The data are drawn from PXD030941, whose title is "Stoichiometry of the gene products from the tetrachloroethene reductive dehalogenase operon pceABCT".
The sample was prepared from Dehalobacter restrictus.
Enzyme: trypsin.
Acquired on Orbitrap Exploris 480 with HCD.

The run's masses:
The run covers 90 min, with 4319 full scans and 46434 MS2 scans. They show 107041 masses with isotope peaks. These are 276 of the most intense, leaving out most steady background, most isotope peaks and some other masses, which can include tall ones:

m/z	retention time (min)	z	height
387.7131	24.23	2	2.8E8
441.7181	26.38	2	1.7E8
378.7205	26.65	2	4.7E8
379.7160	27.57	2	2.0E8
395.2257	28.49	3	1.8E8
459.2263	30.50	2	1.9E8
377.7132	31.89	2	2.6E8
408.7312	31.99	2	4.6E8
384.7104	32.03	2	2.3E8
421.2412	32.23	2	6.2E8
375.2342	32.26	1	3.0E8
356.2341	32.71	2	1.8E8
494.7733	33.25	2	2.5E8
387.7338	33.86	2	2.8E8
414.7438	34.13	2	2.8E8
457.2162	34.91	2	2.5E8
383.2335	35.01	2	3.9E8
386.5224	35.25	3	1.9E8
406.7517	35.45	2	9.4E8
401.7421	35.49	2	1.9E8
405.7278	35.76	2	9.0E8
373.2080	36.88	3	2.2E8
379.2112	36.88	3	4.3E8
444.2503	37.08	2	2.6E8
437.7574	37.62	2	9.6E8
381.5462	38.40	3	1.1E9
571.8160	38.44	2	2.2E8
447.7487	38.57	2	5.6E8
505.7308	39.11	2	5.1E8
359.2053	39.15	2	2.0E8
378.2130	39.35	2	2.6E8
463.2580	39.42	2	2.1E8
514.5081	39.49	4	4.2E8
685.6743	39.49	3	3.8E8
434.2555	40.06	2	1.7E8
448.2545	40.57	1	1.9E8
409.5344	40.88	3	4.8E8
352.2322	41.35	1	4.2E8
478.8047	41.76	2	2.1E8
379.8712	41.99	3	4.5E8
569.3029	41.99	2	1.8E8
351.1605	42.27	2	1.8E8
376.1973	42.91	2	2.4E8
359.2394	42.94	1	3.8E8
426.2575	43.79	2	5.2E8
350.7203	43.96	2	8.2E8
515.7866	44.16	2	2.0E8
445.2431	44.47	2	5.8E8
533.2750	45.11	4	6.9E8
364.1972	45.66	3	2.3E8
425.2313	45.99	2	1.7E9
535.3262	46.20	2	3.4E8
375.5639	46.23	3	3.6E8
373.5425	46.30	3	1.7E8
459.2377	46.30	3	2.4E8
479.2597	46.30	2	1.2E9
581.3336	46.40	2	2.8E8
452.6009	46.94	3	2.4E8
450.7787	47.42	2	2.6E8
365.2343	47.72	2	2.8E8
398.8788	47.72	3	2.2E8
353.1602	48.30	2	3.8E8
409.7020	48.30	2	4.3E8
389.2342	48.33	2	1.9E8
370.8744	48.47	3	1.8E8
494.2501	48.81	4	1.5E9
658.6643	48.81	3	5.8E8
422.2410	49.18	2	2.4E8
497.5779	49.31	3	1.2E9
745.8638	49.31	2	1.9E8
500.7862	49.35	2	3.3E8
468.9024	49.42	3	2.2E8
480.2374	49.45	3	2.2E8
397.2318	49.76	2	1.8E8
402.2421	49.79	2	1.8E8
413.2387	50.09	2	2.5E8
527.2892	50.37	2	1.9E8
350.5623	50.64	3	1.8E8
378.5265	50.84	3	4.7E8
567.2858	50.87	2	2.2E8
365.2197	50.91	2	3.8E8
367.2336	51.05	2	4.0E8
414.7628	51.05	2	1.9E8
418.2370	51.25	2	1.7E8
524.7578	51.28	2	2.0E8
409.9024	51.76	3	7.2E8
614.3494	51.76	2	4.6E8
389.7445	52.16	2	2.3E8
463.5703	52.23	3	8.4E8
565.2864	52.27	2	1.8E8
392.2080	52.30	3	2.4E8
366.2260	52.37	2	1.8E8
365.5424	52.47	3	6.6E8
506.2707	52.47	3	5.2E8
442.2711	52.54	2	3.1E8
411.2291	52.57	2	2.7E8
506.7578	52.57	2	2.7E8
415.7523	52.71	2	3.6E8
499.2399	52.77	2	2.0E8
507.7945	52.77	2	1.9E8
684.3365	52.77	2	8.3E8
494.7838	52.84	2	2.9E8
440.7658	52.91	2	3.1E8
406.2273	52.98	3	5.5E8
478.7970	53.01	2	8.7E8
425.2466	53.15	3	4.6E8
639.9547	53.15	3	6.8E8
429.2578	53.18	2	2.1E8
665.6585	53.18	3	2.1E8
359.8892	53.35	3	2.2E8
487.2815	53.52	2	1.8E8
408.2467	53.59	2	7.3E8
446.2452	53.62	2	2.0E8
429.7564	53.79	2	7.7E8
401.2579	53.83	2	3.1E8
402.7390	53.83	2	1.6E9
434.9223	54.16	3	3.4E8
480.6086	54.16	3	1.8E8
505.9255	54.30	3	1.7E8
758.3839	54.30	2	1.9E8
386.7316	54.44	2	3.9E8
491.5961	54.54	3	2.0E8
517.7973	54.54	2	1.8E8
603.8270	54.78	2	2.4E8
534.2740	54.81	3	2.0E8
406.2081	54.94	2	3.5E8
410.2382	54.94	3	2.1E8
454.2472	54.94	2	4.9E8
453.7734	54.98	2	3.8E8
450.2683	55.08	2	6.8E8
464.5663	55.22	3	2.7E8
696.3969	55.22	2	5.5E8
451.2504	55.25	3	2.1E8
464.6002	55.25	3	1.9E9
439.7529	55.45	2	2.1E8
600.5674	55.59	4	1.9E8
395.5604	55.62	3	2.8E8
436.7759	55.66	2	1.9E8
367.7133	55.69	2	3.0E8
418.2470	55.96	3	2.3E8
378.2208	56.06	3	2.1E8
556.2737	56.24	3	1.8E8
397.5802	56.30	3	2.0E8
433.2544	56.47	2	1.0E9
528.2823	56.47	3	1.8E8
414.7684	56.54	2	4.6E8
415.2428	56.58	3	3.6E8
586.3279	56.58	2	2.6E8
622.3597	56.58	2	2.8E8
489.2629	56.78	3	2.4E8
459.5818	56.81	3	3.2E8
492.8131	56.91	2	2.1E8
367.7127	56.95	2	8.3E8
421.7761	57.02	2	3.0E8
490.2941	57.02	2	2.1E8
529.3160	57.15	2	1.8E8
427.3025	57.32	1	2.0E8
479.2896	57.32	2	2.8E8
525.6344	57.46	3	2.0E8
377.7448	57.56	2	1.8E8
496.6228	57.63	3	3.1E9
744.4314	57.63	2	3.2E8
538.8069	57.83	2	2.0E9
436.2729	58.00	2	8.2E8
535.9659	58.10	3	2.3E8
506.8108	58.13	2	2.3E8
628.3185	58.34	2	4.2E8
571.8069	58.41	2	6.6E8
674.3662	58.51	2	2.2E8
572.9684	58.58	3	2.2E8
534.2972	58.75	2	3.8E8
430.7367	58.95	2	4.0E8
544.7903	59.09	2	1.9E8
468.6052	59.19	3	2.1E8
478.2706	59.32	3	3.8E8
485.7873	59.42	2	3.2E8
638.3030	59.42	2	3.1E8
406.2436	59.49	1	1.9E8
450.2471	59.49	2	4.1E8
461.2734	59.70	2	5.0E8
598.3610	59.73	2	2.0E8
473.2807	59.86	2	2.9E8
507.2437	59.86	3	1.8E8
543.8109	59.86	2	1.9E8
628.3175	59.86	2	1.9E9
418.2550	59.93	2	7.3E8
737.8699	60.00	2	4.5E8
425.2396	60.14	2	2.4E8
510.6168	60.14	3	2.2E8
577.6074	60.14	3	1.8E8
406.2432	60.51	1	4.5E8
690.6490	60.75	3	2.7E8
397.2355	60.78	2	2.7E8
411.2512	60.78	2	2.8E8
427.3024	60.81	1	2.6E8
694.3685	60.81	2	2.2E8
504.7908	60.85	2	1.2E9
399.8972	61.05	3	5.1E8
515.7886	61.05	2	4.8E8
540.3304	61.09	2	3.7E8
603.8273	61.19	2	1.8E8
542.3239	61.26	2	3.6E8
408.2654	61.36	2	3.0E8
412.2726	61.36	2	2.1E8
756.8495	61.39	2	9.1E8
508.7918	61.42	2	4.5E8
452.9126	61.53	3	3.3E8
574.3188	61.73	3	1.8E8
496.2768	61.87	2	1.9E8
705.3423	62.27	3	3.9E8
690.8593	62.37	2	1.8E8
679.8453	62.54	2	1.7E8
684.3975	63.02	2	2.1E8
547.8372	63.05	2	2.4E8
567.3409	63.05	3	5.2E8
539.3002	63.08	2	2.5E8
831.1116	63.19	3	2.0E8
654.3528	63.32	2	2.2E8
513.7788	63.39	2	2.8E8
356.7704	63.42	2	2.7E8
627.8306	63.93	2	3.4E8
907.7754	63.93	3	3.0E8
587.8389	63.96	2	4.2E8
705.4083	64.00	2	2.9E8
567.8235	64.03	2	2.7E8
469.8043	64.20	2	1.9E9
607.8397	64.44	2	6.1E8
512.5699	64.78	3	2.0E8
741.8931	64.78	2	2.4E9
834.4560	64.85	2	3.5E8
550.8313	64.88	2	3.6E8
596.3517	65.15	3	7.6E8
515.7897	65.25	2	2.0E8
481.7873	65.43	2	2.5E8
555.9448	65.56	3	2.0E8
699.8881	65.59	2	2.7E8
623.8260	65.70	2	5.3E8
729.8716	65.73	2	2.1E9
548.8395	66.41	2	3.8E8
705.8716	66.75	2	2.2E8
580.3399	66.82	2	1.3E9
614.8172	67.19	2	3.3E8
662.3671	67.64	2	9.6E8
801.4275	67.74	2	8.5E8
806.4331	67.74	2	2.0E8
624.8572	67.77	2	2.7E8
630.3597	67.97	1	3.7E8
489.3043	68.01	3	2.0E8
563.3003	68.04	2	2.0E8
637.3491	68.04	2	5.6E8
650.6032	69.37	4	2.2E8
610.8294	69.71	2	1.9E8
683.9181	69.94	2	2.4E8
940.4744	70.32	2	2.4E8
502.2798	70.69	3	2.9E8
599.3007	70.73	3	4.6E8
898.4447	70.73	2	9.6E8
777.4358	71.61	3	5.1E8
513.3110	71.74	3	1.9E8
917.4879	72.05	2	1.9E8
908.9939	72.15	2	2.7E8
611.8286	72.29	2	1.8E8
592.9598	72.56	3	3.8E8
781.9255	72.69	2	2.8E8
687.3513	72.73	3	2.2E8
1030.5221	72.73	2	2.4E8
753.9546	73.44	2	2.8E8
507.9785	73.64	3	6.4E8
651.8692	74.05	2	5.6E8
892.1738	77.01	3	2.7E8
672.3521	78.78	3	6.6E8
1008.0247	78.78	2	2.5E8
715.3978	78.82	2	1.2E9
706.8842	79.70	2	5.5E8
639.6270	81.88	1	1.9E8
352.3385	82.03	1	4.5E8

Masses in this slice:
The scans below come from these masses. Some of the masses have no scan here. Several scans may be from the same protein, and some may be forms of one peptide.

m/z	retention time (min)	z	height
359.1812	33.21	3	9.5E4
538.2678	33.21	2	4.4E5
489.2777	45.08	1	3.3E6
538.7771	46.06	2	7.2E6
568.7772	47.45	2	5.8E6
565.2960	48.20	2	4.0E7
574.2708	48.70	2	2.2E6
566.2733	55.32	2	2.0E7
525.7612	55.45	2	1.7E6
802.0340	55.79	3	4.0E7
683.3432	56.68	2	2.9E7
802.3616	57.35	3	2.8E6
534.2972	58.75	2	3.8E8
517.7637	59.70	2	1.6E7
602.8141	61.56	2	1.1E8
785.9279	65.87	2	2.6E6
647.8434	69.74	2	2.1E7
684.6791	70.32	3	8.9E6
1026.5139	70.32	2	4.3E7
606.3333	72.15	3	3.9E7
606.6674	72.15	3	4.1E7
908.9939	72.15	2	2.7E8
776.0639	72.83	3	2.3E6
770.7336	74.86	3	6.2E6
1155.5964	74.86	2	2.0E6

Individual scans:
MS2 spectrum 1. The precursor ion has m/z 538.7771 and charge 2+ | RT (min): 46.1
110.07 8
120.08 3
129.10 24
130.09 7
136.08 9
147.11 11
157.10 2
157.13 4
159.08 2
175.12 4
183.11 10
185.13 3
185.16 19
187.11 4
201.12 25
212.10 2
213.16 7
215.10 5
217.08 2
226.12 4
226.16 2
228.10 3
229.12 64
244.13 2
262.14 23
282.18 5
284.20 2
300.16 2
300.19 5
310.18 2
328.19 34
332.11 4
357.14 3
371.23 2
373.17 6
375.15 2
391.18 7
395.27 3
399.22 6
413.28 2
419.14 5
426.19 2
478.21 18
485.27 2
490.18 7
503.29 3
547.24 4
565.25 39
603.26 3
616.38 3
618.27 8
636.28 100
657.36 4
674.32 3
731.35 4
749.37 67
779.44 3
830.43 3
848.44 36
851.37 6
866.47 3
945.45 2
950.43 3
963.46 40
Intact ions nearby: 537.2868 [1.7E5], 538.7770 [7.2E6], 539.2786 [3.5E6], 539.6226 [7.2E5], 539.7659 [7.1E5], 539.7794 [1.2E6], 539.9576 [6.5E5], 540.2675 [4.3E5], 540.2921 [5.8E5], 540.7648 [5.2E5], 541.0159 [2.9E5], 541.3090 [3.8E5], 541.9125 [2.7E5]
Peptide matches: {"IDVIASSEDK": 0.99}
Protein: Phosphoserine aminotransferase (serC, A0A857DEW4)
Assignments:
ion	m/z
y6	636.28
y7	749.37
b2	229.12
y9	963.46
y5	565.25
y8	848.44
b3	328.19
a2	201.12
y1-H2O	129.10
y2	262.14
int. VI-CO	185.16
y4	478.21
y1	147.11
y6-H2O	618.27
y3	391.18
y1-NH3	130.09
int. VI	213.16
y3-H2O	373.17
int. DVIA	399.22
int. DV	215.10
int. SSED	419.14
a3	300.19
int. SED	332.11
int. IA-CO	157.13
int. DV-CO	187.11
y5-H2O	547.24
y7-H2O	731.35
int. IA	185.13
y8-H2O	830.43
int. VIA	284.20
int. ASSE	375.15
y2-H2O	244.13
int. SE	217.08
int. AS	159.08
int. VIAS	371.23
y9-H2O	945.45
b3-H2O	310.18

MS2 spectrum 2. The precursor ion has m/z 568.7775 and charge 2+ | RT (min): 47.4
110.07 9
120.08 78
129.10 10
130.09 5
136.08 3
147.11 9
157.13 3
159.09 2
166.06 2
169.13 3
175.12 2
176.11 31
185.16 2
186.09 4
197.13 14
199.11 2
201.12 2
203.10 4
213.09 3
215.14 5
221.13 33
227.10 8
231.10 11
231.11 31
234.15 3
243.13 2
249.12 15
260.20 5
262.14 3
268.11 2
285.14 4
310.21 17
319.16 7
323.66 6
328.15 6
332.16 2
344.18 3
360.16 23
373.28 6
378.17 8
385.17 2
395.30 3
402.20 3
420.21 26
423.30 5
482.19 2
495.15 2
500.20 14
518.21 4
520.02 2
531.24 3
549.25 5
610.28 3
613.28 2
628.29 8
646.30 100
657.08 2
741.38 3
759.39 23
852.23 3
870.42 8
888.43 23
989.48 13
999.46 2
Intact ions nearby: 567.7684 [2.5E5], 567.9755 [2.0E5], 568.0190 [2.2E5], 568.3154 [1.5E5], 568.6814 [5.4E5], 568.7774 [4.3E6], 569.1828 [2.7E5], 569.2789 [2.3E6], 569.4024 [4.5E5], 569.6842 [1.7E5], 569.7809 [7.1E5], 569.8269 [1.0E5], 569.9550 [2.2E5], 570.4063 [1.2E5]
Peptide matches: {"FTELPETGDK": 0.99}
Protein: Phosphoserine aminotransferase (serC, A0A857DEW4)
Assignments:
ion	m/z
y6	646.30
imm F	120.08
a2	221.13
b2-H2O	231.11
y4	420.21
y7	759.39
y8	888.43
b3-H2O	360.16
b2	249.12
int. PETGD	500.20
y9	989.48
int. TE	231.10
y1-H2O	129.10
y1	147.11
y8-H2O	870.42
y6-H2O	628.29
b3	378.17
int. PE	227.10
y3	319.16
int. PET	328.15
y6++	323.66
y5	549.25
int. EL-CO	215.14
y1-NH3	130.09
int. TE-CO	203.10
int. TE-H2O	213.09
int. TEL	344.18
y5-H2O	531.24
y4-H2O	402.20
y2	262.14
y7-H2O	741.38
int. PE-CO	199.11
int. EL	243.13
int. PETG	385.17

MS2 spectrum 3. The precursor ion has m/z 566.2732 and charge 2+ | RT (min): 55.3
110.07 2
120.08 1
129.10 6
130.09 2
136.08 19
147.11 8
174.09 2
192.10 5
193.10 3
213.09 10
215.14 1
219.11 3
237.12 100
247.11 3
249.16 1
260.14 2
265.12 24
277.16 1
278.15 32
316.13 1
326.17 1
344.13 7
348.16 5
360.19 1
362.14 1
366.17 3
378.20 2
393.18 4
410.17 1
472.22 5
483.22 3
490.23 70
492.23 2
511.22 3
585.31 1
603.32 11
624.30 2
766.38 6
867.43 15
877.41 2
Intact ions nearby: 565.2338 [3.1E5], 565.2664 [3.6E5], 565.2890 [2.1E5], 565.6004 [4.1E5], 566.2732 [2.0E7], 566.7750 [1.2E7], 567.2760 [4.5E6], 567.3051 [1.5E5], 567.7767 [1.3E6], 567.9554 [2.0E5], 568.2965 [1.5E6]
Peptide matches: {"TYTYIPDMK": 0.99}
Protein: Phosphoserine aminotransferase (serC, A0A857DEW4)
Assignments:
ion	m/z
a2	237.12
y4	490.23
y2	278.15
b2	265.12
imm Y	136.08
y7	867.43
y5	603.32
int. PD	213.09
y1	147.11
int. PDM	344.13
y6	766.38
y1-H2O	129.10
y4-H2O	472.22
b3-H2O	348.16
y3	393.18
b2-H2O	247.11
b3	366.17
b4-H2O	511.22
y1-NH3	130.09
y2-H2O	260.14
int. TYI	378.20
b5-H2O	624.30
int. IPD	326.17
int. TYI-H2O	360.19
int. YI-CO	249.16
int. YI	277.16
y5-H2O	585.31

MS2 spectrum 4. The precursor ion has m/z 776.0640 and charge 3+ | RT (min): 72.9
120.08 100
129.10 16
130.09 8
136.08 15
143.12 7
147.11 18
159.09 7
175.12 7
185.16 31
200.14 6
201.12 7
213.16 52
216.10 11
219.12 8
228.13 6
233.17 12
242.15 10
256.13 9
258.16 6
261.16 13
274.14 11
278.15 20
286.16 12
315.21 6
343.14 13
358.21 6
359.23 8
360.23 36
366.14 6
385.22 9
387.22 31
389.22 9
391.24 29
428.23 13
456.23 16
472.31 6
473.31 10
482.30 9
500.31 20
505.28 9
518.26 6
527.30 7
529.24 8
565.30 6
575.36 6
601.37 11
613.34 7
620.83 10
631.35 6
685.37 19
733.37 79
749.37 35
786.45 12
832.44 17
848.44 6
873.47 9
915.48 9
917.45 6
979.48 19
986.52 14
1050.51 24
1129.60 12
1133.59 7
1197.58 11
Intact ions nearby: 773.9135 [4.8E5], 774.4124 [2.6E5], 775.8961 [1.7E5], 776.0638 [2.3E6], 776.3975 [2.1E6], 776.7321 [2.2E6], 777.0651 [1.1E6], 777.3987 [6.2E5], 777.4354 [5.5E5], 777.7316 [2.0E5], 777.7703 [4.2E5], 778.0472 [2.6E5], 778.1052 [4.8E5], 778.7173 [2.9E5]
Peptide matches: {"VLFLQGGASQQFAM[Oxidation]VPMNLMK": 0.75, "VLFLQGGASQQFAMVPM[Oxidation]NLMK": 0.25}
Protein: Phosphoserine aminotransferase (serC, A0A857DEW4)
Assignments for the leading candidate:
ion	m/z
imm F	120.08
y6	733.37
b2	213.16
b3	360.23
a2	185.16
y3	391.24
y9	1050.51
y2	278.15
y8	979.48
y1	147.11
y7	832.44
int. PMNL	456.23
y1-H2O	129.10
y9-CH4SO	986.52
int. PMN	343.14
int. LF	261.16
b8	786.45
b11	1129.60
int. LF-CO	233.17
b5	601.37
int. SQ	216.10
y10	1197.58
int. LQ	242.15
b4	473.31
y8-CH4SO	915.48
y4	505.28
int. FLQ	389.22
y1-NH3	130.09
y10-CH4SO	1133.59
int. NL	228.13
int. NL-CO	200.14

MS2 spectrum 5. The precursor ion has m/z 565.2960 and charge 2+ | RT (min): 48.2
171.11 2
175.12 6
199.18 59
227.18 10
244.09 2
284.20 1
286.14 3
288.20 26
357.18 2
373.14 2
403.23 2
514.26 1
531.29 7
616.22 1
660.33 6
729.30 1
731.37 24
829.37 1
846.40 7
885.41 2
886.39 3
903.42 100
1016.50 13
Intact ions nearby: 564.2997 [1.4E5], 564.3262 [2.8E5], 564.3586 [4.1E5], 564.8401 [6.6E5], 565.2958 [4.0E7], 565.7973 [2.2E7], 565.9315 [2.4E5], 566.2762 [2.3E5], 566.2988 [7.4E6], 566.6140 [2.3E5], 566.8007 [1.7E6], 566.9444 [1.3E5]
Peptide matches: {"IIGDAEQDLR": 0.99}
Protein: Phosphoserine aminotransferase (serC, A0A857DEW4)
Assignments:
ion	m/z
y8	903.42
a2	199.18
y2	288.20
y6	731.37
y9	1016.50
b2	227.18
y4	531.29
y7	846.40
y5	660.33
y1	175.12
y8-NH3	886.39
int. IGD	286.14
y3	403.23
y8-H2O	885.41
int. QDL	357.18
int. QD	244.09
int. EQD	373.14
int. IG	171.11
y4-NH3	514.26
b3	284.20
y7-NH3	829.37

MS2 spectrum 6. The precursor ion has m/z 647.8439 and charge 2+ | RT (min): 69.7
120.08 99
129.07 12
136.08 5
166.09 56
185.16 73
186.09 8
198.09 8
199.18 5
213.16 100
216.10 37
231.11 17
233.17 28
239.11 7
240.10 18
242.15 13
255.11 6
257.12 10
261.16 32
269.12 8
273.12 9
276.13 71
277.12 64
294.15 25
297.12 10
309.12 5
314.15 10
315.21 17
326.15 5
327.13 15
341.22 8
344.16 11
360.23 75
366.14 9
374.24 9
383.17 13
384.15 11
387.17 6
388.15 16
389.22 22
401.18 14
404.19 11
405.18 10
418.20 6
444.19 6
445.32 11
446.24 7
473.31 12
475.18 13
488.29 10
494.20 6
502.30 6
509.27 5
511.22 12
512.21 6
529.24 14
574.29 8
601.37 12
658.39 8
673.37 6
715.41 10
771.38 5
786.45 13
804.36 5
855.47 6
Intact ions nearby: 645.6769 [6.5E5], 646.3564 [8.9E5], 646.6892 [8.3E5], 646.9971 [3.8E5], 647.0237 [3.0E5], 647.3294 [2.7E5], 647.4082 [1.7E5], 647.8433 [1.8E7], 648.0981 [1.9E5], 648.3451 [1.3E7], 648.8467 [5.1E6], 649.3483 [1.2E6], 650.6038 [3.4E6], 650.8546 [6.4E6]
Peptide matches: {"VLFLQGGASQQF": 0.99}
Protein: Phosphoserine aminotransferase (serC, A0A857DEW4)
Assignments:
ion	m/z
b2	213.16
imm F	120.08
b3	360.23
a2	185.16
y2-H2O	276.13
y2-NH3	277.12
y1	166.09
int. SQ	216.10
int. LF	261.16
int. LF-CO	233.17
y2	294.15
int. FLQ	389.22
b8	786.45
int. LQ	242.15
b4	473.31
b5	601.37
int. GA	129.07
int. SQQ	344.16
y3-H2O	404.19
a4	445.32
b7	715.41
y3-NH3	405.18
int. QQ	257.12
int. QGGA	314.15
int. GGAS	273.12
int. LFL	374.24
int. SQ-H2O	198.09
b6	658.39
int. QG	186.09
int. FLQG	446.24
int. LFLQ	502.30
b9-H2O	855.47
int. SQQ-H2O	326.15
y8-H2O	804.36

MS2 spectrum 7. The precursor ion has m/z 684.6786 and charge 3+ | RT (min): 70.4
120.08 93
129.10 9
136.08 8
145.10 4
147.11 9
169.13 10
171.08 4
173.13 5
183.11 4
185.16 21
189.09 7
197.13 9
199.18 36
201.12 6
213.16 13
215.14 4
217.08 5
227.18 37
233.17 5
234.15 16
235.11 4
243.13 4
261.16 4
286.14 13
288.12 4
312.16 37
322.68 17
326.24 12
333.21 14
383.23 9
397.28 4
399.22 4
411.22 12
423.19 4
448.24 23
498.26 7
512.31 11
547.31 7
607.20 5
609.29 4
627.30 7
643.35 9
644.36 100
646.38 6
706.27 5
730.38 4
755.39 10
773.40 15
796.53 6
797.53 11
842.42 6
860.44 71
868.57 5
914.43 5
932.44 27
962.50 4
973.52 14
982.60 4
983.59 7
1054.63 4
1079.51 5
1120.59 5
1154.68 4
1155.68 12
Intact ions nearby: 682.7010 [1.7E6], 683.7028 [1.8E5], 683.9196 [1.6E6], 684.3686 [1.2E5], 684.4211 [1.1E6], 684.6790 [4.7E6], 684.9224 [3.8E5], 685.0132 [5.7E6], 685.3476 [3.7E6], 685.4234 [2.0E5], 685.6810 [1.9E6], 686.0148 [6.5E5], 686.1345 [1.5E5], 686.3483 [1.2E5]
Peptide matches: {"ILVADMSSDFLSEPVDVSK": 0.99}
Protein: Phosphoserine aminotransferase (serC, A0A857DEW4)
Assignments:
ion	m/z
y6	644.36
imm F	120.08
y8	860.44
b2	227.18
int. PVD	312.16
a2	199.18
b9	932.44
y4	448.24
int. LV-CO	185.16
y6++	322.68
y2	234.15
y7	773.40
y3	333.21
y9	973.52
int. LV	213.16
int. VAD	286.14
int. PVDV	411.22
b3	326.24
b5	512.31
y7-H2O	755.39
int. PV-CO	169.13
y1-H2O	129.10
y1	147.11
b6	643.35
int. PV	197.13
int. SE-CO	189.09
y5	547.31
int. PVDVS	498.26
int. LS	201.12
y8-H2O	842.42
int. SE	217.08
b9-H2O	914.43
b10	1079.51
int. FL-CO	233.17
y10	1120.59
int. LS-CO	173.13
int. LVAD	399.22
b4	397.28
y17+++	609.29
int. FL	261.16
b7	730.38
int. LS-H2O	183.11

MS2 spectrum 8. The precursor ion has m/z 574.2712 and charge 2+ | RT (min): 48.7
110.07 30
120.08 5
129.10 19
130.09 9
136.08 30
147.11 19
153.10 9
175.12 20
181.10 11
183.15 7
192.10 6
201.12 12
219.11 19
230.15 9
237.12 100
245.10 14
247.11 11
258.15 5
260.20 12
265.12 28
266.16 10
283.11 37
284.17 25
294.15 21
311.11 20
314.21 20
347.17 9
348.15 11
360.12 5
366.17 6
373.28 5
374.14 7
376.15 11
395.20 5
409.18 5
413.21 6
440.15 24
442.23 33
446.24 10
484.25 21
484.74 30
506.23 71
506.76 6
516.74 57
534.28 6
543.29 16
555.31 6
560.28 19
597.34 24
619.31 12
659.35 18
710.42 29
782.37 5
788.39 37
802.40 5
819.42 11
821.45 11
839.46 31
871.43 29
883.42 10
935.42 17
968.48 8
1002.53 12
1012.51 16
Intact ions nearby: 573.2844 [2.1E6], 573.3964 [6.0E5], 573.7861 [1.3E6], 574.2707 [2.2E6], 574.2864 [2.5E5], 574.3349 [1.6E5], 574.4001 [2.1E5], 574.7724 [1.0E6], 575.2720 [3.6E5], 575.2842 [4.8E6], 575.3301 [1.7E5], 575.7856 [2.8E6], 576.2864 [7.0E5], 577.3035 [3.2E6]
Against scan 3, this peptide measures about 16.00 Da heavier. Shared peaks include that scan's b2, b3 and y1. Shifted by that mass: that scan's y2 to 294.15, y3 to 409.18, y4 to 506.23, y5 to 619.31, y6 to 782.37.
Peptide matches: {"TYTYIPDM[Oxidation]K": 0.99}
Protein: Phosphoserine aminotransferase (serC, A0A857DEW4)
Assignments:
ion	m/z
a2	237.12
y4	506.23
y4-CH4SO	442.23
imm Y	136.08
b2	265.12
y2	294.15
y1-H2O	129.10
y1	147.11
y5	619.31
y7-CH4SO	819.42
b2-H2O	247.11
b3-H2O	348.15
y7	883.42
y1-NH3	130.09
y2-CH4SO	230.15
b3	366.17
y5-CH4SO	555.31
int. PDM[Oxidation]	360.12
y3	409.18
y6	782.37
Apparently also in the isolation window: IPM[Oxidation]EVNVGDR/2 at m/z 573.28, with y1 175.12, y3 347.17, y4 446.24, y5 560.28, y6 659.35, y7 788.39, y8 935.42

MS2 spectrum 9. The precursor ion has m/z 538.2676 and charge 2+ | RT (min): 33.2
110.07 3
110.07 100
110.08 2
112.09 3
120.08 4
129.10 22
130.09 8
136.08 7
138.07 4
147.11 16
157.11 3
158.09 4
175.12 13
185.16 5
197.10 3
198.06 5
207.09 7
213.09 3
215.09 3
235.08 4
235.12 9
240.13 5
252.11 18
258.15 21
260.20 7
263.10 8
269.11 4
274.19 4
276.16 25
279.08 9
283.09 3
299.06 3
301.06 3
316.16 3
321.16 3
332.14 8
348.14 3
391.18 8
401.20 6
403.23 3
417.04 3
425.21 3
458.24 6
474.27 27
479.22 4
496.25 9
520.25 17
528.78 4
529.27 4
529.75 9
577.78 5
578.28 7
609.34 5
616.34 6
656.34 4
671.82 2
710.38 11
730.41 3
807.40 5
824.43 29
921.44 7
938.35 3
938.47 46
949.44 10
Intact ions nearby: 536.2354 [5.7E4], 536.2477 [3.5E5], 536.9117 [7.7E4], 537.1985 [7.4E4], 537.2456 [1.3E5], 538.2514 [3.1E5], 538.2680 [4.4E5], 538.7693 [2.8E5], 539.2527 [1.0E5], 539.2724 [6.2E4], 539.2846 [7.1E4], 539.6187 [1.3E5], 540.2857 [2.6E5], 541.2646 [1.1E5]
Peptide matches: {"HNNTIYGTR": 0.99}
Protein: Phosphoserine aminotransferase (serC, A0A857DEW4)
Assignments:
ion	m/z
imm H	110.07
y8	938.47
y7	824.43
b2	252.11
y1	175.12
y6	710.38
y4	496.25
parent-NH3++	529.75
y8-NH3	921.44
imm Y	136.08
y5	609.34
y7-NH3	807.40
y4-NH3	479.22
b2-NH3	235.08
y1-NH3	158.09
imm R-NH3	112.09
y1-H2O	157.11
b3-H2O	348.14
y3-NH3	316.16

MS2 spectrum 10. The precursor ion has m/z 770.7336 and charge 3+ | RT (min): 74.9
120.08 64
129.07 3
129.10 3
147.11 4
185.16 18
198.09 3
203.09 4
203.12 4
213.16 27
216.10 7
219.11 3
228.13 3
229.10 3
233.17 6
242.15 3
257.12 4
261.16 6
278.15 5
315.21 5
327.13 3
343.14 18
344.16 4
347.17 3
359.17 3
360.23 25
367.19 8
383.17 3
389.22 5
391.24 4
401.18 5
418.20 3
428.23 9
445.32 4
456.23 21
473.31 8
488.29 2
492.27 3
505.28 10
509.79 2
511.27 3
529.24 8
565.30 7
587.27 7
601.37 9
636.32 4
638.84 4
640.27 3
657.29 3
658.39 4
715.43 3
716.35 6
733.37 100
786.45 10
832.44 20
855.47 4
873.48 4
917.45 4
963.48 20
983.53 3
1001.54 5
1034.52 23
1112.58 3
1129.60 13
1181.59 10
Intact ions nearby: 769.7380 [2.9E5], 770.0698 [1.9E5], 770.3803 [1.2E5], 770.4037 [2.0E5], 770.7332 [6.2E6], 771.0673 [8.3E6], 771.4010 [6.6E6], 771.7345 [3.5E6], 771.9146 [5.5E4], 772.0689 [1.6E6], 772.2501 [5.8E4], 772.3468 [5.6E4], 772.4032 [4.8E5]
Relative to scan 6, this peptide measures about 1015.51 Da heavier. Shared peaks include that scan's b2, b3, b4, b5, b6 and b8. Moved by the same mass: scan 6's y1 to 1181.59 (y10 here).
Peptide matches: {"VLFLQGGASQQFAMVPMNLMK": 0.99}
Protein: Phosphoserine aminotransferase (serC, A0A857DEW4)
Assignments:
ion	m/z
y6	733.37
imm F	120.08
b2	213.16
b3	360.23
y9	1034.52
int. PMNL	456.23
y8	963.48
y7	832.44
int. PMN	343.14
a2	185.16
b11	1129.60
y10	1181.59
b8	786.45
y4	505.28
b5	601.37
y6++	367.19
b4	473.31
int. PMNLM	587.27
int. SQ	216.10
int. LF	261.16
int. LF-CO	233.17
y6-NH3	716.35
b10	1001.54
int. FLQ	389.22
y2	278.15
int. QQ	257.12
a4	445.32
y5	636.32
int. SQQ	344.16
int. AM	203.09
y3	391.24
b6	658.39
b9-H2O	855.47
y1	147.11
b9	873.48
int. LQ	242.15
int. QFA	347.17
int. FA	219.11
int. MNL	359.17
int. PM	229.10
int. SQ-H2O	198.09
int. GA	129.07
y1-H2O	129.10
int. NL	228.13
b11-NH3	1112.58
b10-H2O	983.53

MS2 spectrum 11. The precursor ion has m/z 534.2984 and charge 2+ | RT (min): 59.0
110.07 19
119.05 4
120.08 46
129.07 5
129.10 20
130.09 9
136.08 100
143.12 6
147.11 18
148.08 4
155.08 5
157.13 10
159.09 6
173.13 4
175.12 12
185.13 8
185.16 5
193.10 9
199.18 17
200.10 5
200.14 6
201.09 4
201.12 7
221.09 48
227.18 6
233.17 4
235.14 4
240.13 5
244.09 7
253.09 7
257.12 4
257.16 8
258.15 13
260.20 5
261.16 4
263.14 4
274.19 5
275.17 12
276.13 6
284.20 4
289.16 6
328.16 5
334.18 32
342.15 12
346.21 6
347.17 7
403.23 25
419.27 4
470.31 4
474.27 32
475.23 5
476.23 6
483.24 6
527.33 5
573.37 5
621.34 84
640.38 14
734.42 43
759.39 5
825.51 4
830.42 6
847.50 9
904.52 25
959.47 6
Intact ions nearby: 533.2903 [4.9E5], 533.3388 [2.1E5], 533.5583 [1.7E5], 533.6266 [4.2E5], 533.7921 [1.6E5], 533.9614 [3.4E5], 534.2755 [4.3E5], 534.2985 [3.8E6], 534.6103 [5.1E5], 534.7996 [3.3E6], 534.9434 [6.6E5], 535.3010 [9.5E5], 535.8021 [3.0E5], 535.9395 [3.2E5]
Peptide matches: {"YGLIFAGAQK": 0.50, "YGIIFAGAQK": 0.50}
Protein: Phosphoserine aminotransferase (serC, A0A857DEW4)
Assignments for the leading candidate:
ion	m/z
imm Y	136.08
y6	621.34
b2	221.09
imm F	120.08
y7	734.42
b3	334.18
y5	474.27
y4	403.23
y9	904.52
y1-H2O	129.10
y1	147.11
int. LI-CO	199.18
y2-NH3	258.15
y2	275.17
a2	193.10
y1-NH3	130.09
y8	847.50
y2-H2O	257.16
int. FAGA	347.17
y3	346.21
int. LI	227.18
int. FAG	276.13
int. AQ	200.10
int. AGAQ	328.16
int. AG	129.07
int. IF-CO	233.17
int. GAQ	257.12
int. GLI	284.20
int. IF	261.16

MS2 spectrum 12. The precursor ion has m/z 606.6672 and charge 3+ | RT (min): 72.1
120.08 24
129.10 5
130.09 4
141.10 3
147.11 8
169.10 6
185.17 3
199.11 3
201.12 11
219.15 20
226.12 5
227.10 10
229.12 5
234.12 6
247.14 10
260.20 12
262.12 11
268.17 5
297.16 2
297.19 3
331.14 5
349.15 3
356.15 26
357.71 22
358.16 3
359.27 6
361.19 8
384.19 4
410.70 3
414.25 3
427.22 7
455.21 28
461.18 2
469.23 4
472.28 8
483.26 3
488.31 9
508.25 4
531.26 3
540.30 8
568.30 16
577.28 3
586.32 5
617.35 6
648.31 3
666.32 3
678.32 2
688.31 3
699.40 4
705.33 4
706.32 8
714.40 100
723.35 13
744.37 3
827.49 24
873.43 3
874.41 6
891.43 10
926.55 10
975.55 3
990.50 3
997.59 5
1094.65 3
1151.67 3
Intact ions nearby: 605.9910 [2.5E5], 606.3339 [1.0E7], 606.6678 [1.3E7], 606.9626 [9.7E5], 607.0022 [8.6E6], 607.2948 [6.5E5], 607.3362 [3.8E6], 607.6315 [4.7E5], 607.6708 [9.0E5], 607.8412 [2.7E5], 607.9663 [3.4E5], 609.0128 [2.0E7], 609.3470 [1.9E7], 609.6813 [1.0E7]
Peptide matches: {"VFNFSAGPAVLPEEVLK at M+1": 0.99}
Protein: Phosphoserine aminotransferase (serC, A0A857DEW4)
Assignments:
ion	m/z
y6	714.40
int. PEEV	455.21
int. PEE	356.15
y7	827.49
imm F	120.08
y6++	357.71
a2	219.15
int. PEEVL	568.30
b7	723.35
y2	260.20
int. EV-CO	201.12
int. FN	262.12
int. PE	227.10
y8	926.55
b9	891.43
b2	247.14
y4	488.31
b7-NH3	706.32
y1	147.11
b3	361.19
y5	617.35
int. FN-CO	234.12
y3	359.27
b9-NH3	874.41
int. PA	169.10
int. PAV	268.17
y1-H2O	129.10
int. AGP	226.12
y9	997.59
int. NFS-H2O	331.14
int. EV	229.12
y1-NH3	130.09
b7-H2O	705.33
b4	508.25
int. LPEE	469.23
b9-H2O	873.43
b6	666.32
int. PA-CO	141.10
y11	1151.67
int. PE-CO	199.11
y10	1094.65
b10	990.50
b5-H2O	577.28
b6-H2O	648.31
y7++	414.25
int. EEV	358.16
int. NFS	349.15
int. AGPA	297.16

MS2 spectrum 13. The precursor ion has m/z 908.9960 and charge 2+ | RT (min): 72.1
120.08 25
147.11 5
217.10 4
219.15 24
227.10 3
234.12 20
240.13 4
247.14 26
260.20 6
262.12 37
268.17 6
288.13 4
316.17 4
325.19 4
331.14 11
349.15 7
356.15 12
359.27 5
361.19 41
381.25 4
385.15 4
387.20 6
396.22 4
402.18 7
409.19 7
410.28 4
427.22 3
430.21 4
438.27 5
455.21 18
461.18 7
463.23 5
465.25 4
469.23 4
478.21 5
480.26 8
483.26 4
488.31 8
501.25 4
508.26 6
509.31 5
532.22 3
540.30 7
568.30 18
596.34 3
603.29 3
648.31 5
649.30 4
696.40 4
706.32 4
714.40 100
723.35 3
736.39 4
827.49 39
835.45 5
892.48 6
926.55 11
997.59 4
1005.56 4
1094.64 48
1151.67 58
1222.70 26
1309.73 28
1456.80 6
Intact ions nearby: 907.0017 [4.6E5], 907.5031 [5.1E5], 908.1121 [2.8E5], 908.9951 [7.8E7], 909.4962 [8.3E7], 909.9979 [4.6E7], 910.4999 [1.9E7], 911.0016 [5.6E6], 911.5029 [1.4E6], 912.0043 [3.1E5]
Peptide matches: {"VFNFSAGPAVLPEEVLK": 0.99}
Protein: Phosphoserine aminotransferase (serC, A0A857DEW4)
Assignments:
ion	m/z
y6	714.40
y11	1151.67
y10	1094.64
b3	361.19
y7	827.49
int. FN	262.12
y13	1309.73
b2	247.14
y12	1222.70
imm F	120.08
a2	219.15
int. FN-CO	234.12
int. PEEV	455.21
int. PEEVL	568.30
int. PEE	356.15
y8	926.55
int. NFS-H2O	331.14
y4	488.31
a4	480.26
int. FNF	409.19
int. NFS	349.15
y2	260.20
y14	1456.80
b4	508.26
int. PAV	268.17
y3	359.27
y1	147.11
b6-H2O	648.31
int. PAVL	381.25
b7-NH3	706.32
y9	997.59
int. LPEE	469.23
int. GPAV	325.19
y6-H2O	696.40
b6-NH3	649.30
int. PE	227.10
b7	723.35

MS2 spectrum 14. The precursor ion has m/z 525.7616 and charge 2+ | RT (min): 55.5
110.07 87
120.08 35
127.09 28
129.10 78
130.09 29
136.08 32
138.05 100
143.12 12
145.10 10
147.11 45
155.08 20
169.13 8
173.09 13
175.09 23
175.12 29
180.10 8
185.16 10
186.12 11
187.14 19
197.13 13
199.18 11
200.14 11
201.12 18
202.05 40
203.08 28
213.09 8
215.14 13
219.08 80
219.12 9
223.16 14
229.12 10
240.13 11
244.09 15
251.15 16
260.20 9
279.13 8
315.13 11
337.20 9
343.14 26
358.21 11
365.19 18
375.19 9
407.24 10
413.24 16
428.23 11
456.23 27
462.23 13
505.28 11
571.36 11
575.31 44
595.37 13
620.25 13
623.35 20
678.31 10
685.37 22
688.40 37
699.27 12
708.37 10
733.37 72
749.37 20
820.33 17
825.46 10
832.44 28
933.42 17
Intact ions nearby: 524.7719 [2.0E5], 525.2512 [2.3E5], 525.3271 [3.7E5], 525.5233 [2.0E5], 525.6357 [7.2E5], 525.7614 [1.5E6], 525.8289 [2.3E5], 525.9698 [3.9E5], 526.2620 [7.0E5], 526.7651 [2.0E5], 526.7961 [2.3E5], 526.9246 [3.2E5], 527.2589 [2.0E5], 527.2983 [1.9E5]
Compared with scan 10, the neutral mass is about 1259.67 Da lighter. Recurring here: that scan's y1, y4, y6 and y7.
Peptide matches: {"AM[Oxidation]VPMNLMK": 0.98}
Protein: Phosphoserine aminotransferase (serC, A0A857DEW4)
Assignments:
ion	m/z
b2	219.08
y1-H2O	129.10
y6	733.37
y1	147.11
y1-NH3	130.09
y7	832.44
b2-CH4SO	155.08
y4	505.28

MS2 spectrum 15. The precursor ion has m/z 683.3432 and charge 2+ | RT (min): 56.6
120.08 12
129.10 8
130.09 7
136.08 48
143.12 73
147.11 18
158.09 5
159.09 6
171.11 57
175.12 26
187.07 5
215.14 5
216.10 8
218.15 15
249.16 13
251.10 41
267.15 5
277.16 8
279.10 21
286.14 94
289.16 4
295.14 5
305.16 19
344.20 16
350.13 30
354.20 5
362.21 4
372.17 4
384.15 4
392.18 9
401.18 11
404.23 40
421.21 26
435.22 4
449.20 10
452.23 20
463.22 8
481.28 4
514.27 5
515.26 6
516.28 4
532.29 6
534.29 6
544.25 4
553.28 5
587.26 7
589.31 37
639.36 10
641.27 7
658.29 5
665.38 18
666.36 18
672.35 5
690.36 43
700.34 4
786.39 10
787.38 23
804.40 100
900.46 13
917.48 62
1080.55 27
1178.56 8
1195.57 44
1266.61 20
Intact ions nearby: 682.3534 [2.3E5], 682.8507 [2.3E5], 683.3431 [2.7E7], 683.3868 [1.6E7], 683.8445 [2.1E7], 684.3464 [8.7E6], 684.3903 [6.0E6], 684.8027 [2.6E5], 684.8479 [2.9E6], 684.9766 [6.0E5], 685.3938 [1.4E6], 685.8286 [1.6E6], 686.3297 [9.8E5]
Peptide matches: {"VADYLNTGQWAK": 0.99}
Protein: Phosphoserine aminotransferase (serC, A0A857DEW4)
Assignments:
ion	m/z
y7	804.40
b3	286.14
a2	143.12
y8	917.48
b2	171.11
imm Y	136.08
y10	1195.57
y6	690.36
int. DY-CO	251.10
y3	404.23
y5	589.31
int. ADY	350.13
y9	1080.55
a4	421.21
y7-NH3	787.38
int. DY	279.10
y11	1266.61
y1	147.11
y2	218.15
y8-NH3	900.46
int. YL-CO	249.16
int. NTGQ	401.18
y7-H2O	786.39
b4	449.20
int. DYL	392.18
int. NT	216.10
int. YL	277.16
y1-H2O	129.10
int. ADYL	463.22
y10-NH3	1178.56
y1-NH3	130.09
y4	532.29
y4-NH3	515.26
imm W	159.09
y6-H2O	672.35
int. AD	187.07
int. GQW	372.17

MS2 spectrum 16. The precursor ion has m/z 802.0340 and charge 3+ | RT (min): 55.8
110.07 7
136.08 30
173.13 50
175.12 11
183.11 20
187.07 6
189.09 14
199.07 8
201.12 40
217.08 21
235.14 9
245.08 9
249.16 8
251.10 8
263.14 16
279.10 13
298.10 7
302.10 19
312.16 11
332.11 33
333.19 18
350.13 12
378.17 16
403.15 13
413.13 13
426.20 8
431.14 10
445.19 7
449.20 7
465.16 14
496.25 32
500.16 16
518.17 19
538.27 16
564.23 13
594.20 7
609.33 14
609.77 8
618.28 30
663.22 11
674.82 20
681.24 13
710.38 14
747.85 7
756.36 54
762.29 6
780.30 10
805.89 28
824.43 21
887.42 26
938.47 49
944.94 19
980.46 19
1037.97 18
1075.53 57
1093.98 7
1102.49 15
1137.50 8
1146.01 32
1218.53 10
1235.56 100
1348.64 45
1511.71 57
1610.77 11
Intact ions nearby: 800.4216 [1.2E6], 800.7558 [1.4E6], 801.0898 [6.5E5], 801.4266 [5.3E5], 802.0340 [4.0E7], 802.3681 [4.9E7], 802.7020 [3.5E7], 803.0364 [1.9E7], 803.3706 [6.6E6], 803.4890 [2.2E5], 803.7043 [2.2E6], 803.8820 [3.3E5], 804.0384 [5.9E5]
Relative to scan 9, this peptide measures about 1328.56 Da heavier. The peaks in common include scan 9's y1, y4, y5, y6, y7 and y8.
Peptide matches: {"ISEDADYVYIC[Carbamidomethyl]HNNTIYGTR": 0.99}
Protein: Phosphoserine aminotransferase (serC, A0A857DEW4)
Assignments:
ion	m/z
y10	1235.56
y9	1075.53
y12	1511.71
y12++	756.36
a2	173.13
y8	938.47
y11	1348.64
b2	201.12
int. SED	332.11
y4	496.25
y19++	1146.01
imm Y	136.08
y10++	618.28
y13++	805.89
y14++	887.42
int. SE	217.08
y7	824.43
b2-H2O	183.11
y11++	674.82
int. DAD	302.10
y15++	944.94
y16++	980.46
y3	333.19
y17++	1037.97
int. YV	263.14
y9++	538.27
int. DYV	378.17
y18++	1102.49
int. DADY	465.16
y5	609.33
int. SE-CO	189.09
y6	710.38
int. DY	279.10
int. SEDA	403.15
int. ADY	350.13
y1	175.12
b3-H2O	312.16
y13	1610.77
y10-NH3	1218.53
int. EDAD	431.14
int. YV-CO	235.14
int. ED	245.08
int. DY-CO	251.10
y19-NH3++	1137.50
int. YVY	426.20
y10-NH3++	609.77
int. SE-H2O	199.07
y12-NH3++	747.85
int. ADYV	449.20
imm H	110.07
b4	445.19
y18-NH3++	1093.98
int. DA	187.07

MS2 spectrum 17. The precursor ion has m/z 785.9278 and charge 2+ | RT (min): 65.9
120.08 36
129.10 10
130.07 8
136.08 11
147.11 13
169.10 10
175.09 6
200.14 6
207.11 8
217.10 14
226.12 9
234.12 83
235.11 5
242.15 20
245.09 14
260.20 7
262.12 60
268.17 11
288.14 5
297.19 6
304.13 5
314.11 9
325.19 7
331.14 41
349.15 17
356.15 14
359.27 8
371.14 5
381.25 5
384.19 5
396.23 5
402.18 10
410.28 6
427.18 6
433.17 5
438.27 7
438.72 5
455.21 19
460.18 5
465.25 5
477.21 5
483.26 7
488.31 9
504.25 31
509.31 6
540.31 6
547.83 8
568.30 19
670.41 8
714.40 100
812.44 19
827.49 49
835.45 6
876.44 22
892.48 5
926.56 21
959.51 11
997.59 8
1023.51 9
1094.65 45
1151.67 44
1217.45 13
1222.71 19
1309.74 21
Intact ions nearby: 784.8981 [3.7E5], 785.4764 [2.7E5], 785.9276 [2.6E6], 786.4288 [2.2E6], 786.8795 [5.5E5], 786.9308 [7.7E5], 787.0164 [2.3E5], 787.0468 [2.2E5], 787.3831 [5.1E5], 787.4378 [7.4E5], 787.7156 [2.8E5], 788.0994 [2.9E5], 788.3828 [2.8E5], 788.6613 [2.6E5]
Against scan 13, the neutral mass is about 246.14 Da lighter. Recurring here: scan 13's y6, y7, y8, y9, y10, y11, y12 and y13. Moved by the same mass: that scan's b4 to 262.12 (b2 here), b7 to 477.21 (b5 here).
Peptide matches: {"NFSAGPAVLPEEVLK": 0.99}
Protein: Phosphoserine aminotransferase (serC, A0A857DEW4)
Assignments:
ion	m/z
y6	714.40
a2	234.12
b2	262.12
y7	827.49
y10	1094.65
y11	1151.67
b3-H2O	331.14
imm F	120.08
y13	1309.74
y8	926.56
int. PEEV	455.21
int. PEEVL	568.30
y12	1222.71
b3	349.15
int. PEE	356.15
int. FS-H2O	217.10
b2-NH3	245.09
y1	147.11
int. PAV	268.17
y1-H2O	129.10
int. PA	169.10
b4-H2O	402.18
int. AGP	226.12
y4	488.31
y3	359.27
int. FS-CO	207.11
y10++	547.83
y9	997.59
y2	260.20
int. GPAV	325.19
b5	477.21
int. PAVL	381.25
b5-NH3	460.18
int. FS	235.11

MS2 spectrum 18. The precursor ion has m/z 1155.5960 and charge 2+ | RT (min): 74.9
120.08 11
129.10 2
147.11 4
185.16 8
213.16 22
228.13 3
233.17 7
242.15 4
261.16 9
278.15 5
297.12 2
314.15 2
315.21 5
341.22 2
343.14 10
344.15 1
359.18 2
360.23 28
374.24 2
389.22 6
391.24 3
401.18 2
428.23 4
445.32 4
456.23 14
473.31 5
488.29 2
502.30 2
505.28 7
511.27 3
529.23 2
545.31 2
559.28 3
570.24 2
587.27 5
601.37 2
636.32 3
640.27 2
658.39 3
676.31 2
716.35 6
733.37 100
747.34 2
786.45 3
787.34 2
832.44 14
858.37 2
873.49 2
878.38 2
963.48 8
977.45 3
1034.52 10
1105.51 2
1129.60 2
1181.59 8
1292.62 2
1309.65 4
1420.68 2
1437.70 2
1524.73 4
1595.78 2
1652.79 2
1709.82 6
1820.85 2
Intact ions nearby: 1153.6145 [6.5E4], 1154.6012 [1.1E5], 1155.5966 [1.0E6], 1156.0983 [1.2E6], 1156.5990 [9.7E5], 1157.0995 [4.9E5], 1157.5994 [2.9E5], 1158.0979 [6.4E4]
Same neutral mass as scan 10, in a different charge state and at about the same time. The peaks in common include scan 10's y3, y4, y5, y6, y7, y8, y9 and y10.
Peptide matches: {"VLFLQGGASQQFAMVPMNLMK": 0.99}
Protein: Phosphoserine aminotransferase (serC, A0A857DEW4)
Assignments:
ion	m/z
y6	733.37
b3	360.23
b2	213.16
y7	832.44
int. PMNL	456.23
imm F	120.08
int. PMN	343.14
y9	1034.52
int. LF	261.16
a2	185.16
y10	1181.59
y8	963.48
y4	505.28
int. LF-CO	233.17
y16	1709.82
int. FLQ	389.22
y6-NH3	716.35
int. PMNLM	587.27
b4	473.31
y2	278.15
y13	1524.73
y11	1309.65
a4	445.32
int. LQ	242.15
y1	147.11
y3	391.24
b8	786.45
b6	658.39
int. NL	228.13
y5	636.32
b5	601.37
y11-NH3	1292.62
b11	1129.60
int. LFLQ	502.30
b9	873.49
y17-NH3	1820.85
y14	1595.78
y15	1652.79
int. LFL	374.24
y12-NH3	1420.68
int. QGGA	314.15
y12	1437.70
int. MNL	359.18
y1-H2O	129.10

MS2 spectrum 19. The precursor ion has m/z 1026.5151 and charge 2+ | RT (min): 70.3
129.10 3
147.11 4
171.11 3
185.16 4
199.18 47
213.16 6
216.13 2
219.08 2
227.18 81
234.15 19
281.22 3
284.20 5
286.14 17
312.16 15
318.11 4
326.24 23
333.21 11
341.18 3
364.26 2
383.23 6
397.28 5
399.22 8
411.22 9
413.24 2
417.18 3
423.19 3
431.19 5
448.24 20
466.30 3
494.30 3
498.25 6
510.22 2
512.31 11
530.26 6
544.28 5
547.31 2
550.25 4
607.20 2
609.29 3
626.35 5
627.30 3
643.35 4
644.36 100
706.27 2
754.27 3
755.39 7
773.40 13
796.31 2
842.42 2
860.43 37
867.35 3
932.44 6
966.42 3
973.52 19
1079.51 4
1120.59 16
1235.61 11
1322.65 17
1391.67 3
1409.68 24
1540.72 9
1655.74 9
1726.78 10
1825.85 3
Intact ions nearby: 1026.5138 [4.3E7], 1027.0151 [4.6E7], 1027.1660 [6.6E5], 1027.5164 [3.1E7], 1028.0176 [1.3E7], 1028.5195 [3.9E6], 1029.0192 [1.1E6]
Same neutral mass as scan 7, at another charge and at about the same time. Shared peaks include that scan's y3, y4, y5, y6, y7, y8, y9 and y10.
Peptide matches: {"ILVADMSSDFLSEPVDVSK": 0.99}
Protein: Phosphoserine aminotransferase (serC, A0A857DEW4)
Assignments:
ion	m/z
y6	644.36
b2	227.18
a2	199.18
y8	860.43
y13	1409.68
b3	326.24
y4	448.24
y2	234.15
y9	973.52
int. VAD	286.14
y12	1322.65
y10	1120.59
int. PVD	312.16
y7	773.40
b5	512.31
y11	1235.61
y3	333.21
y16	1726.78
int. PVDV	411.22
y14	1540.72
y15	1655.74
int. LVAD	399.22
y7-H2O	755.39
int. PVDVS	498.25
int. LV	213.16
b9	932.44
y6-H2O	626.35
int. LVA	284.20
b4	397.28
y1	147.11
b6	643.35
int. LV-CO	185.16
int. ADM	318.11
b10	1079.51
y1-H2O	129.10
b5-H2O	494.30
int. VA	171.11
y17	1825.85
y13-H2O	1391.67
int. VADM	417.18
y5	547.31
y8-H2O	842.42
y2-H2O	216.13
int. MS	219.08

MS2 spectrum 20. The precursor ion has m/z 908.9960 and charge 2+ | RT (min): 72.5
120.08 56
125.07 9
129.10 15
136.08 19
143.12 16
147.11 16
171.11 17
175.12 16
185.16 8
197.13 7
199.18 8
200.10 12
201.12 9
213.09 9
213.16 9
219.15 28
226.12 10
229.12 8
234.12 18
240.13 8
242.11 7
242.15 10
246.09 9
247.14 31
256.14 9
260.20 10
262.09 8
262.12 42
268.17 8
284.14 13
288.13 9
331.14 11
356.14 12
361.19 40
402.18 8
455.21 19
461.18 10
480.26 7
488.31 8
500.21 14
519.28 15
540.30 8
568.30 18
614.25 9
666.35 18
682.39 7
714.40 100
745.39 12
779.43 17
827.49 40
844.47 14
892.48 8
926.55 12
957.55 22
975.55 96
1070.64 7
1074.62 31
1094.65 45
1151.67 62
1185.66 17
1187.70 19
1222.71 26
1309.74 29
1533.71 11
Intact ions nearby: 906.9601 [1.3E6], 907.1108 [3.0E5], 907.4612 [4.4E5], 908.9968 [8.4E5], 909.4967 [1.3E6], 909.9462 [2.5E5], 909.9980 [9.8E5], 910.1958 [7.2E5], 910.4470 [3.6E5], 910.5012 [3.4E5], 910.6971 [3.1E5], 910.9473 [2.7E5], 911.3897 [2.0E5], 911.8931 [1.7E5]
Same precursor as scan 13 and at about the same time. The peaks in common include scan 13's y4, y6, y7, y8, y10, y11, y12 and y13.
Peptide matches: {"VFNFSAGPAVLPEEVLK": 0.99}
Protein: Phosphoserine aminotransferase (serC, A0A857DEW4)
Assignments:
ion	m/z
y6	714.40
y11	1151.67
imm F	120.08
y10	1094.65
int. FN	262.12
b3	361.19
y7	827.49
b2	247.14
y13	1309.74
a2	219.15
y12	1222.71
int. PEEV	455.21
int. FN-CO	234.12
int. PEEVL	568.30
int. AV	171.11
int. AV-CO	143.12
y1	147.11
y1-H2O	129.10
y8	926.55
int. PEE	356.14
y2	260.20
int. AGP	226.12
int. EV-CO	201.12
int. VL	213.16
y4	488.31
int. VL-CO	185.16
int. EV	229.12
int. PAV	268.17

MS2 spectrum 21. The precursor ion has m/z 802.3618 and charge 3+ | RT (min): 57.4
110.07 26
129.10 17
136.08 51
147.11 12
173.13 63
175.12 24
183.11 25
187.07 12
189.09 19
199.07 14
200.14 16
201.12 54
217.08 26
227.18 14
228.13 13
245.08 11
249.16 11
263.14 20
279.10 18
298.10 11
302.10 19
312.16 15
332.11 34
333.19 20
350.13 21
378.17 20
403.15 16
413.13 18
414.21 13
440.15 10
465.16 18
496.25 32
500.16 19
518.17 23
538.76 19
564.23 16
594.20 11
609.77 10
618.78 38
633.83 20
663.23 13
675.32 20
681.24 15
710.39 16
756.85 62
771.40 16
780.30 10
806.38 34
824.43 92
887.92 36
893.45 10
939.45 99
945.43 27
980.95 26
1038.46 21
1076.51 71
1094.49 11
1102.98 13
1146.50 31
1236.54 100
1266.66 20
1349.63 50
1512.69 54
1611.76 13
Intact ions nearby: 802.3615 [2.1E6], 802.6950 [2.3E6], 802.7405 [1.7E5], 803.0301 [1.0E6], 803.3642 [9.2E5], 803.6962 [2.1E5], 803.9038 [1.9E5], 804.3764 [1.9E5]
Relative to scan 16, the neutral mass is about 0.98 Da heavier. Shared peaks include scan 16's b2, y1, y3, y4, y6 and y7. Shifted by that mass, divided by the ion's charge: that scan's y8 to 939.45, y9 to 1076.51, y9++ to 538.76, y10 to 1236.54, y10++ to 618.78.
Peptide matches: {"ISEDADYVYIC[Carbamidomethyl]HN[Deamidated]NTIYGTR": 0.98}
Protein: Phosphoserine aminotransferase (serC, A0A857DEW4)
Assignments:
ion	m/z
y10	1236.54
y8	939.45
y7	824.43
y9	1076.51
a2	173.13
y12++	756.85
b2	201.12
y12	1512.69
imm Y	136.08
y11	1349.63
y10++	618.78
y14++	887.92
int. SED	332.11
y13++	806.38
y4	496.25
y19++	1146.50
y15++	945.43
imm H	110.07
y16++	980.95
int. SE	217.08
b2-H2O	183.11
y1	175.12
y17++	1038.46
int. ADY	350.13
int. DYV	378.17
int. YV	263.14
y3	333.19
y11++	675.32
int. DAD	302.10
y9++	538.76
int. SE-CO	189.09
int. DADY	465.16
int. DY	279.10
y6	710.39
int. SEDA	403.15
b3-H2O	312.16
int. SE-H2O	199.07
y18++	1102.98
y13	1611.76
int. DA	187.07
int. ED	245.08
y10-H2O++	609.77

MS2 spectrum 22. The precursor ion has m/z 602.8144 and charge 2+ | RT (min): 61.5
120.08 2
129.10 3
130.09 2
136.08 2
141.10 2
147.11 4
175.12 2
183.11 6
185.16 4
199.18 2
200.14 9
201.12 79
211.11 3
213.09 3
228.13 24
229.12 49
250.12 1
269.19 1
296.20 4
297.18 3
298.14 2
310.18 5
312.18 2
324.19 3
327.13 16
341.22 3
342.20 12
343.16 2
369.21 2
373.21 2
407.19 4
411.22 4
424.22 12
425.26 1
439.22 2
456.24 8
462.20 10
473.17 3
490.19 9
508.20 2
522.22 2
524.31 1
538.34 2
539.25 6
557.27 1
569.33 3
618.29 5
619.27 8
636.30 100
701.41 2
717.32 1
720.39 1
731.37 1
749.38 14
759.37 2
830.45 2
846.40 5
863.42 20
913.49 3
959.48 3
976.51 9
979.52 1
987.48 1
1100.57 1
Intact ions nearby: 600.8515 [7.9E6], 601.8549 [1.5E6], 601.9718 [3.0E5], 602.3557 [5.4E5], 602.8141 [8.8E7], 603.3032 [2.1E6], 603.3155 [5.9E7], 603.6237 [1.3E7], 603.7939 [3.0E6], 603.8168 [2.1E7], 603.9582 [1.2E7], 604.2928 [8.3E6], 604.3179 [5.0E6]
Peptide matches: {"DLLNIPDNYK": 0.99}
Protein: Phosphoserine aminotransferase (serC, A0A857DEW4)
Assignments:
ion	m/z
y5	636.30
a2	201.12
b2	229.12
int. LN	228.13
y7	863.42
int. PDN	327.13
y6	749.38
y3	424.22
b3	342.20
int. PDNY	490.19
y8	976.51
int. LN-CO	200.14
b4	456.24
y5-NH3	619.27
y4	539.25
y2	310.18
y5-H2O	618.29
y7-NH3	846.40
y3-NH3	407.19
y1	147.11
y8-NH3	959.48
b2-H2O	211.11
int. PD	213.09
b5	569.33
y1-H2O	129.10
int. LLN	341.22
b3-H2O	324.19
b4-NH3	439.22
y4-NH3	522.22
imm Y	136.08
y1-NH3	130.09
y6-H2O	731.37
Apparently also in the isolation window: IVDDM[Oxidation]ELM[Oxidation]EYLIHR/3 at m/z 603.62, with y1 175.12, y2 312.18, y3 425.26, y4 538.34, y5 701.41, y6 830.45

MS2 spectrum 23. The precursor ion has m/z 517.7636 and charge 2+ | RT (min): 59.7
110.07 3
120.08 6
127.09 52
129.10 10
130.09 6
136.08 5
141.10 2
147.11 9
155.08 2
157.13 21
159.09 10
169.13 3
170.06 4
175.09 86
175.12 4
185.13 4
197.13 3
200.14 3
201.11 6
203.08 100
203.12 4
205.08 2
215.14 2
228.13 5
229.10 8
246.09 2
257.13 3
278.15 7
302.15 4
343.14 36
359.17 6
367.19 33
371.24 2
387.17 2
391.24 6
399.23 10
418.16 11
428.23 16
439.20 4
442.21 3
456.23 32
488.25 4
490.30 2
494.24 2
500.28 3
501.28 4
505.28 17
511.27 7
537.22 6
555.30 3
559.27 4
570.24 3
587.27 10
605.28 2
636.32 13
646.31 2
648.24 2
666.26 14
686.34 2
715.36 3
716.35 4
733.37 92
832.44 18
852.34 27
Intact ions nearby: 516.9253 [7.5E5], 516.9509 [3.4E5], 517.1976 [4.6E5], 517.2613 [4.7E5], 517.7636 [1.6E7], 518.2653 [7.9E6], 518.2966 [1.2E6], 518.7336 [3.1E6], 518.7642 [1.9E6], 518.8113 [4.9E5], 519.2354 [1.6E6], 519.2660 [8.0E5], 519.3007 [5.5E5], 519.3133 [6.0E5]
Against scan 14, this peptide measures about 16.00 Da lighter. Recurring here: that scan's y1, y4, y6 and y7. Moved by the same mass: that scan's b2 to 203.08.
Peptide matches: {"AMVPMNLMK": 0.99}
Protein: Phosphoserine aminotransferase (serC, A0A857DEW4)
Assignments:
ion	m/z
b2	203.08
y6	733.37
a2	175.09
int. PMN	343.14
y6++	367.19
int. PMNL	456.23
y7	832.44
y4	505.28
y5	636.32
int. PMNLM	587.27
y1-H2O	129.10
y1	147.11
int. PM	229.10
y2	278.15
y3	391.24
int. PM-CO	201.11
y1-NH3	130.09
int. MNL	359.17
int. NL	228.13
y4-NH3	488.25
b3	302.15
y6-NH3	716.35
int. NL-CO	200.14
int. VP	197.13
int. VPMN	442.21
int. VP-CO	169.13
int. MN	246.09

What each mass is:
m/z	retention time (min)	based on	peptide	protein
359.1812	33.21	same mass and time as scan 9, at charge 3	HNNTIYGTR	serC
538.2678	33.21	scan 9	HNNTIYGTR	serC
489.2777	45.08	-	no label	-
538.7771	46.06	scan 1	IDVIASSEDK	serC
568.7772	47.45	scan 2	FTELPETGDK	serC
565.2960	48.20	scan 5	IIGDAEQDLR	serC
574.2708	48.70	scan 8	TYTYIPDM[Oxidation]K	serC
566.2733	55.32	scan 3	TYTYIPDMK	serC
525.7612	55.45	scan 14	AM[Oxidation]VPMNLMK	serC
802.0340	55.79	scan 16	ISEDADYVYIC[Carbamidomethyl]HNNTIYGTR	serC
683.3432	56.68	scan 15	VADYLNTGQWAK	serC
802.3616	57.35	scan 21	ISEDADYVYIC[Carbamidomethyl]HN[Deamidated]NTIYGTR	serC
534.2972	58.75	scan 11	YGLIFAGAQK (I or L uncertain)	serC
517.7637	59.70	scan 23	AMVPMNLMK	serC
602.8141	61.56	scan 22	DLLNIPDNYK	serC
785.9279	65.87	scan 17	NFSAGPAVLPEEVLK	serC
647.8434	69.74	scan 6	VLFLQGGASQQF	serC
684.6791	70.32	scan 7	ILVADMSSDFLSEPVDVSK	serC
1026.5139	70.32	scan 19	ILVADMSSDFLSEPVDVSK	serC
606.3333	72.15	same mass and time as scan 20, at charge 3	VFNFSAGPAVLPEEVLK	serC
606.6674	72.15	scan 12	VFNFSAGPAVLPEEVLK at M+1	serC
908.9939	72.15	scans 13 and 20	VFNFSAGPAVLPEEVLK	serC
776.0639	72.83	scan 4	VLFLQGGASQQFAM[Oxidation]VPMNLMK (site uncertain)	serC
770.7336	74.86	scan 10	VLFLQGGASQQFAMVPMNLMK	serC
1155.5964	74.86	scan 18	VLFLQGGASQQFAMVPMNLMK	serC

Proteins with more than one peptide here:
- Scans 1, 2, 3, 4, 5, 6, 7, 8, 9, 10, 11, 12, 13, 14, 15, 16, 17, 18, 19, 20, 21, 22 and 23: 15 peptides of Phosphoserine aminotransferase (serC, A0A857DEW4). These scans cover residues 4-20, 49-89, 92-103, 115-133 and 137-195 of its 360 residues.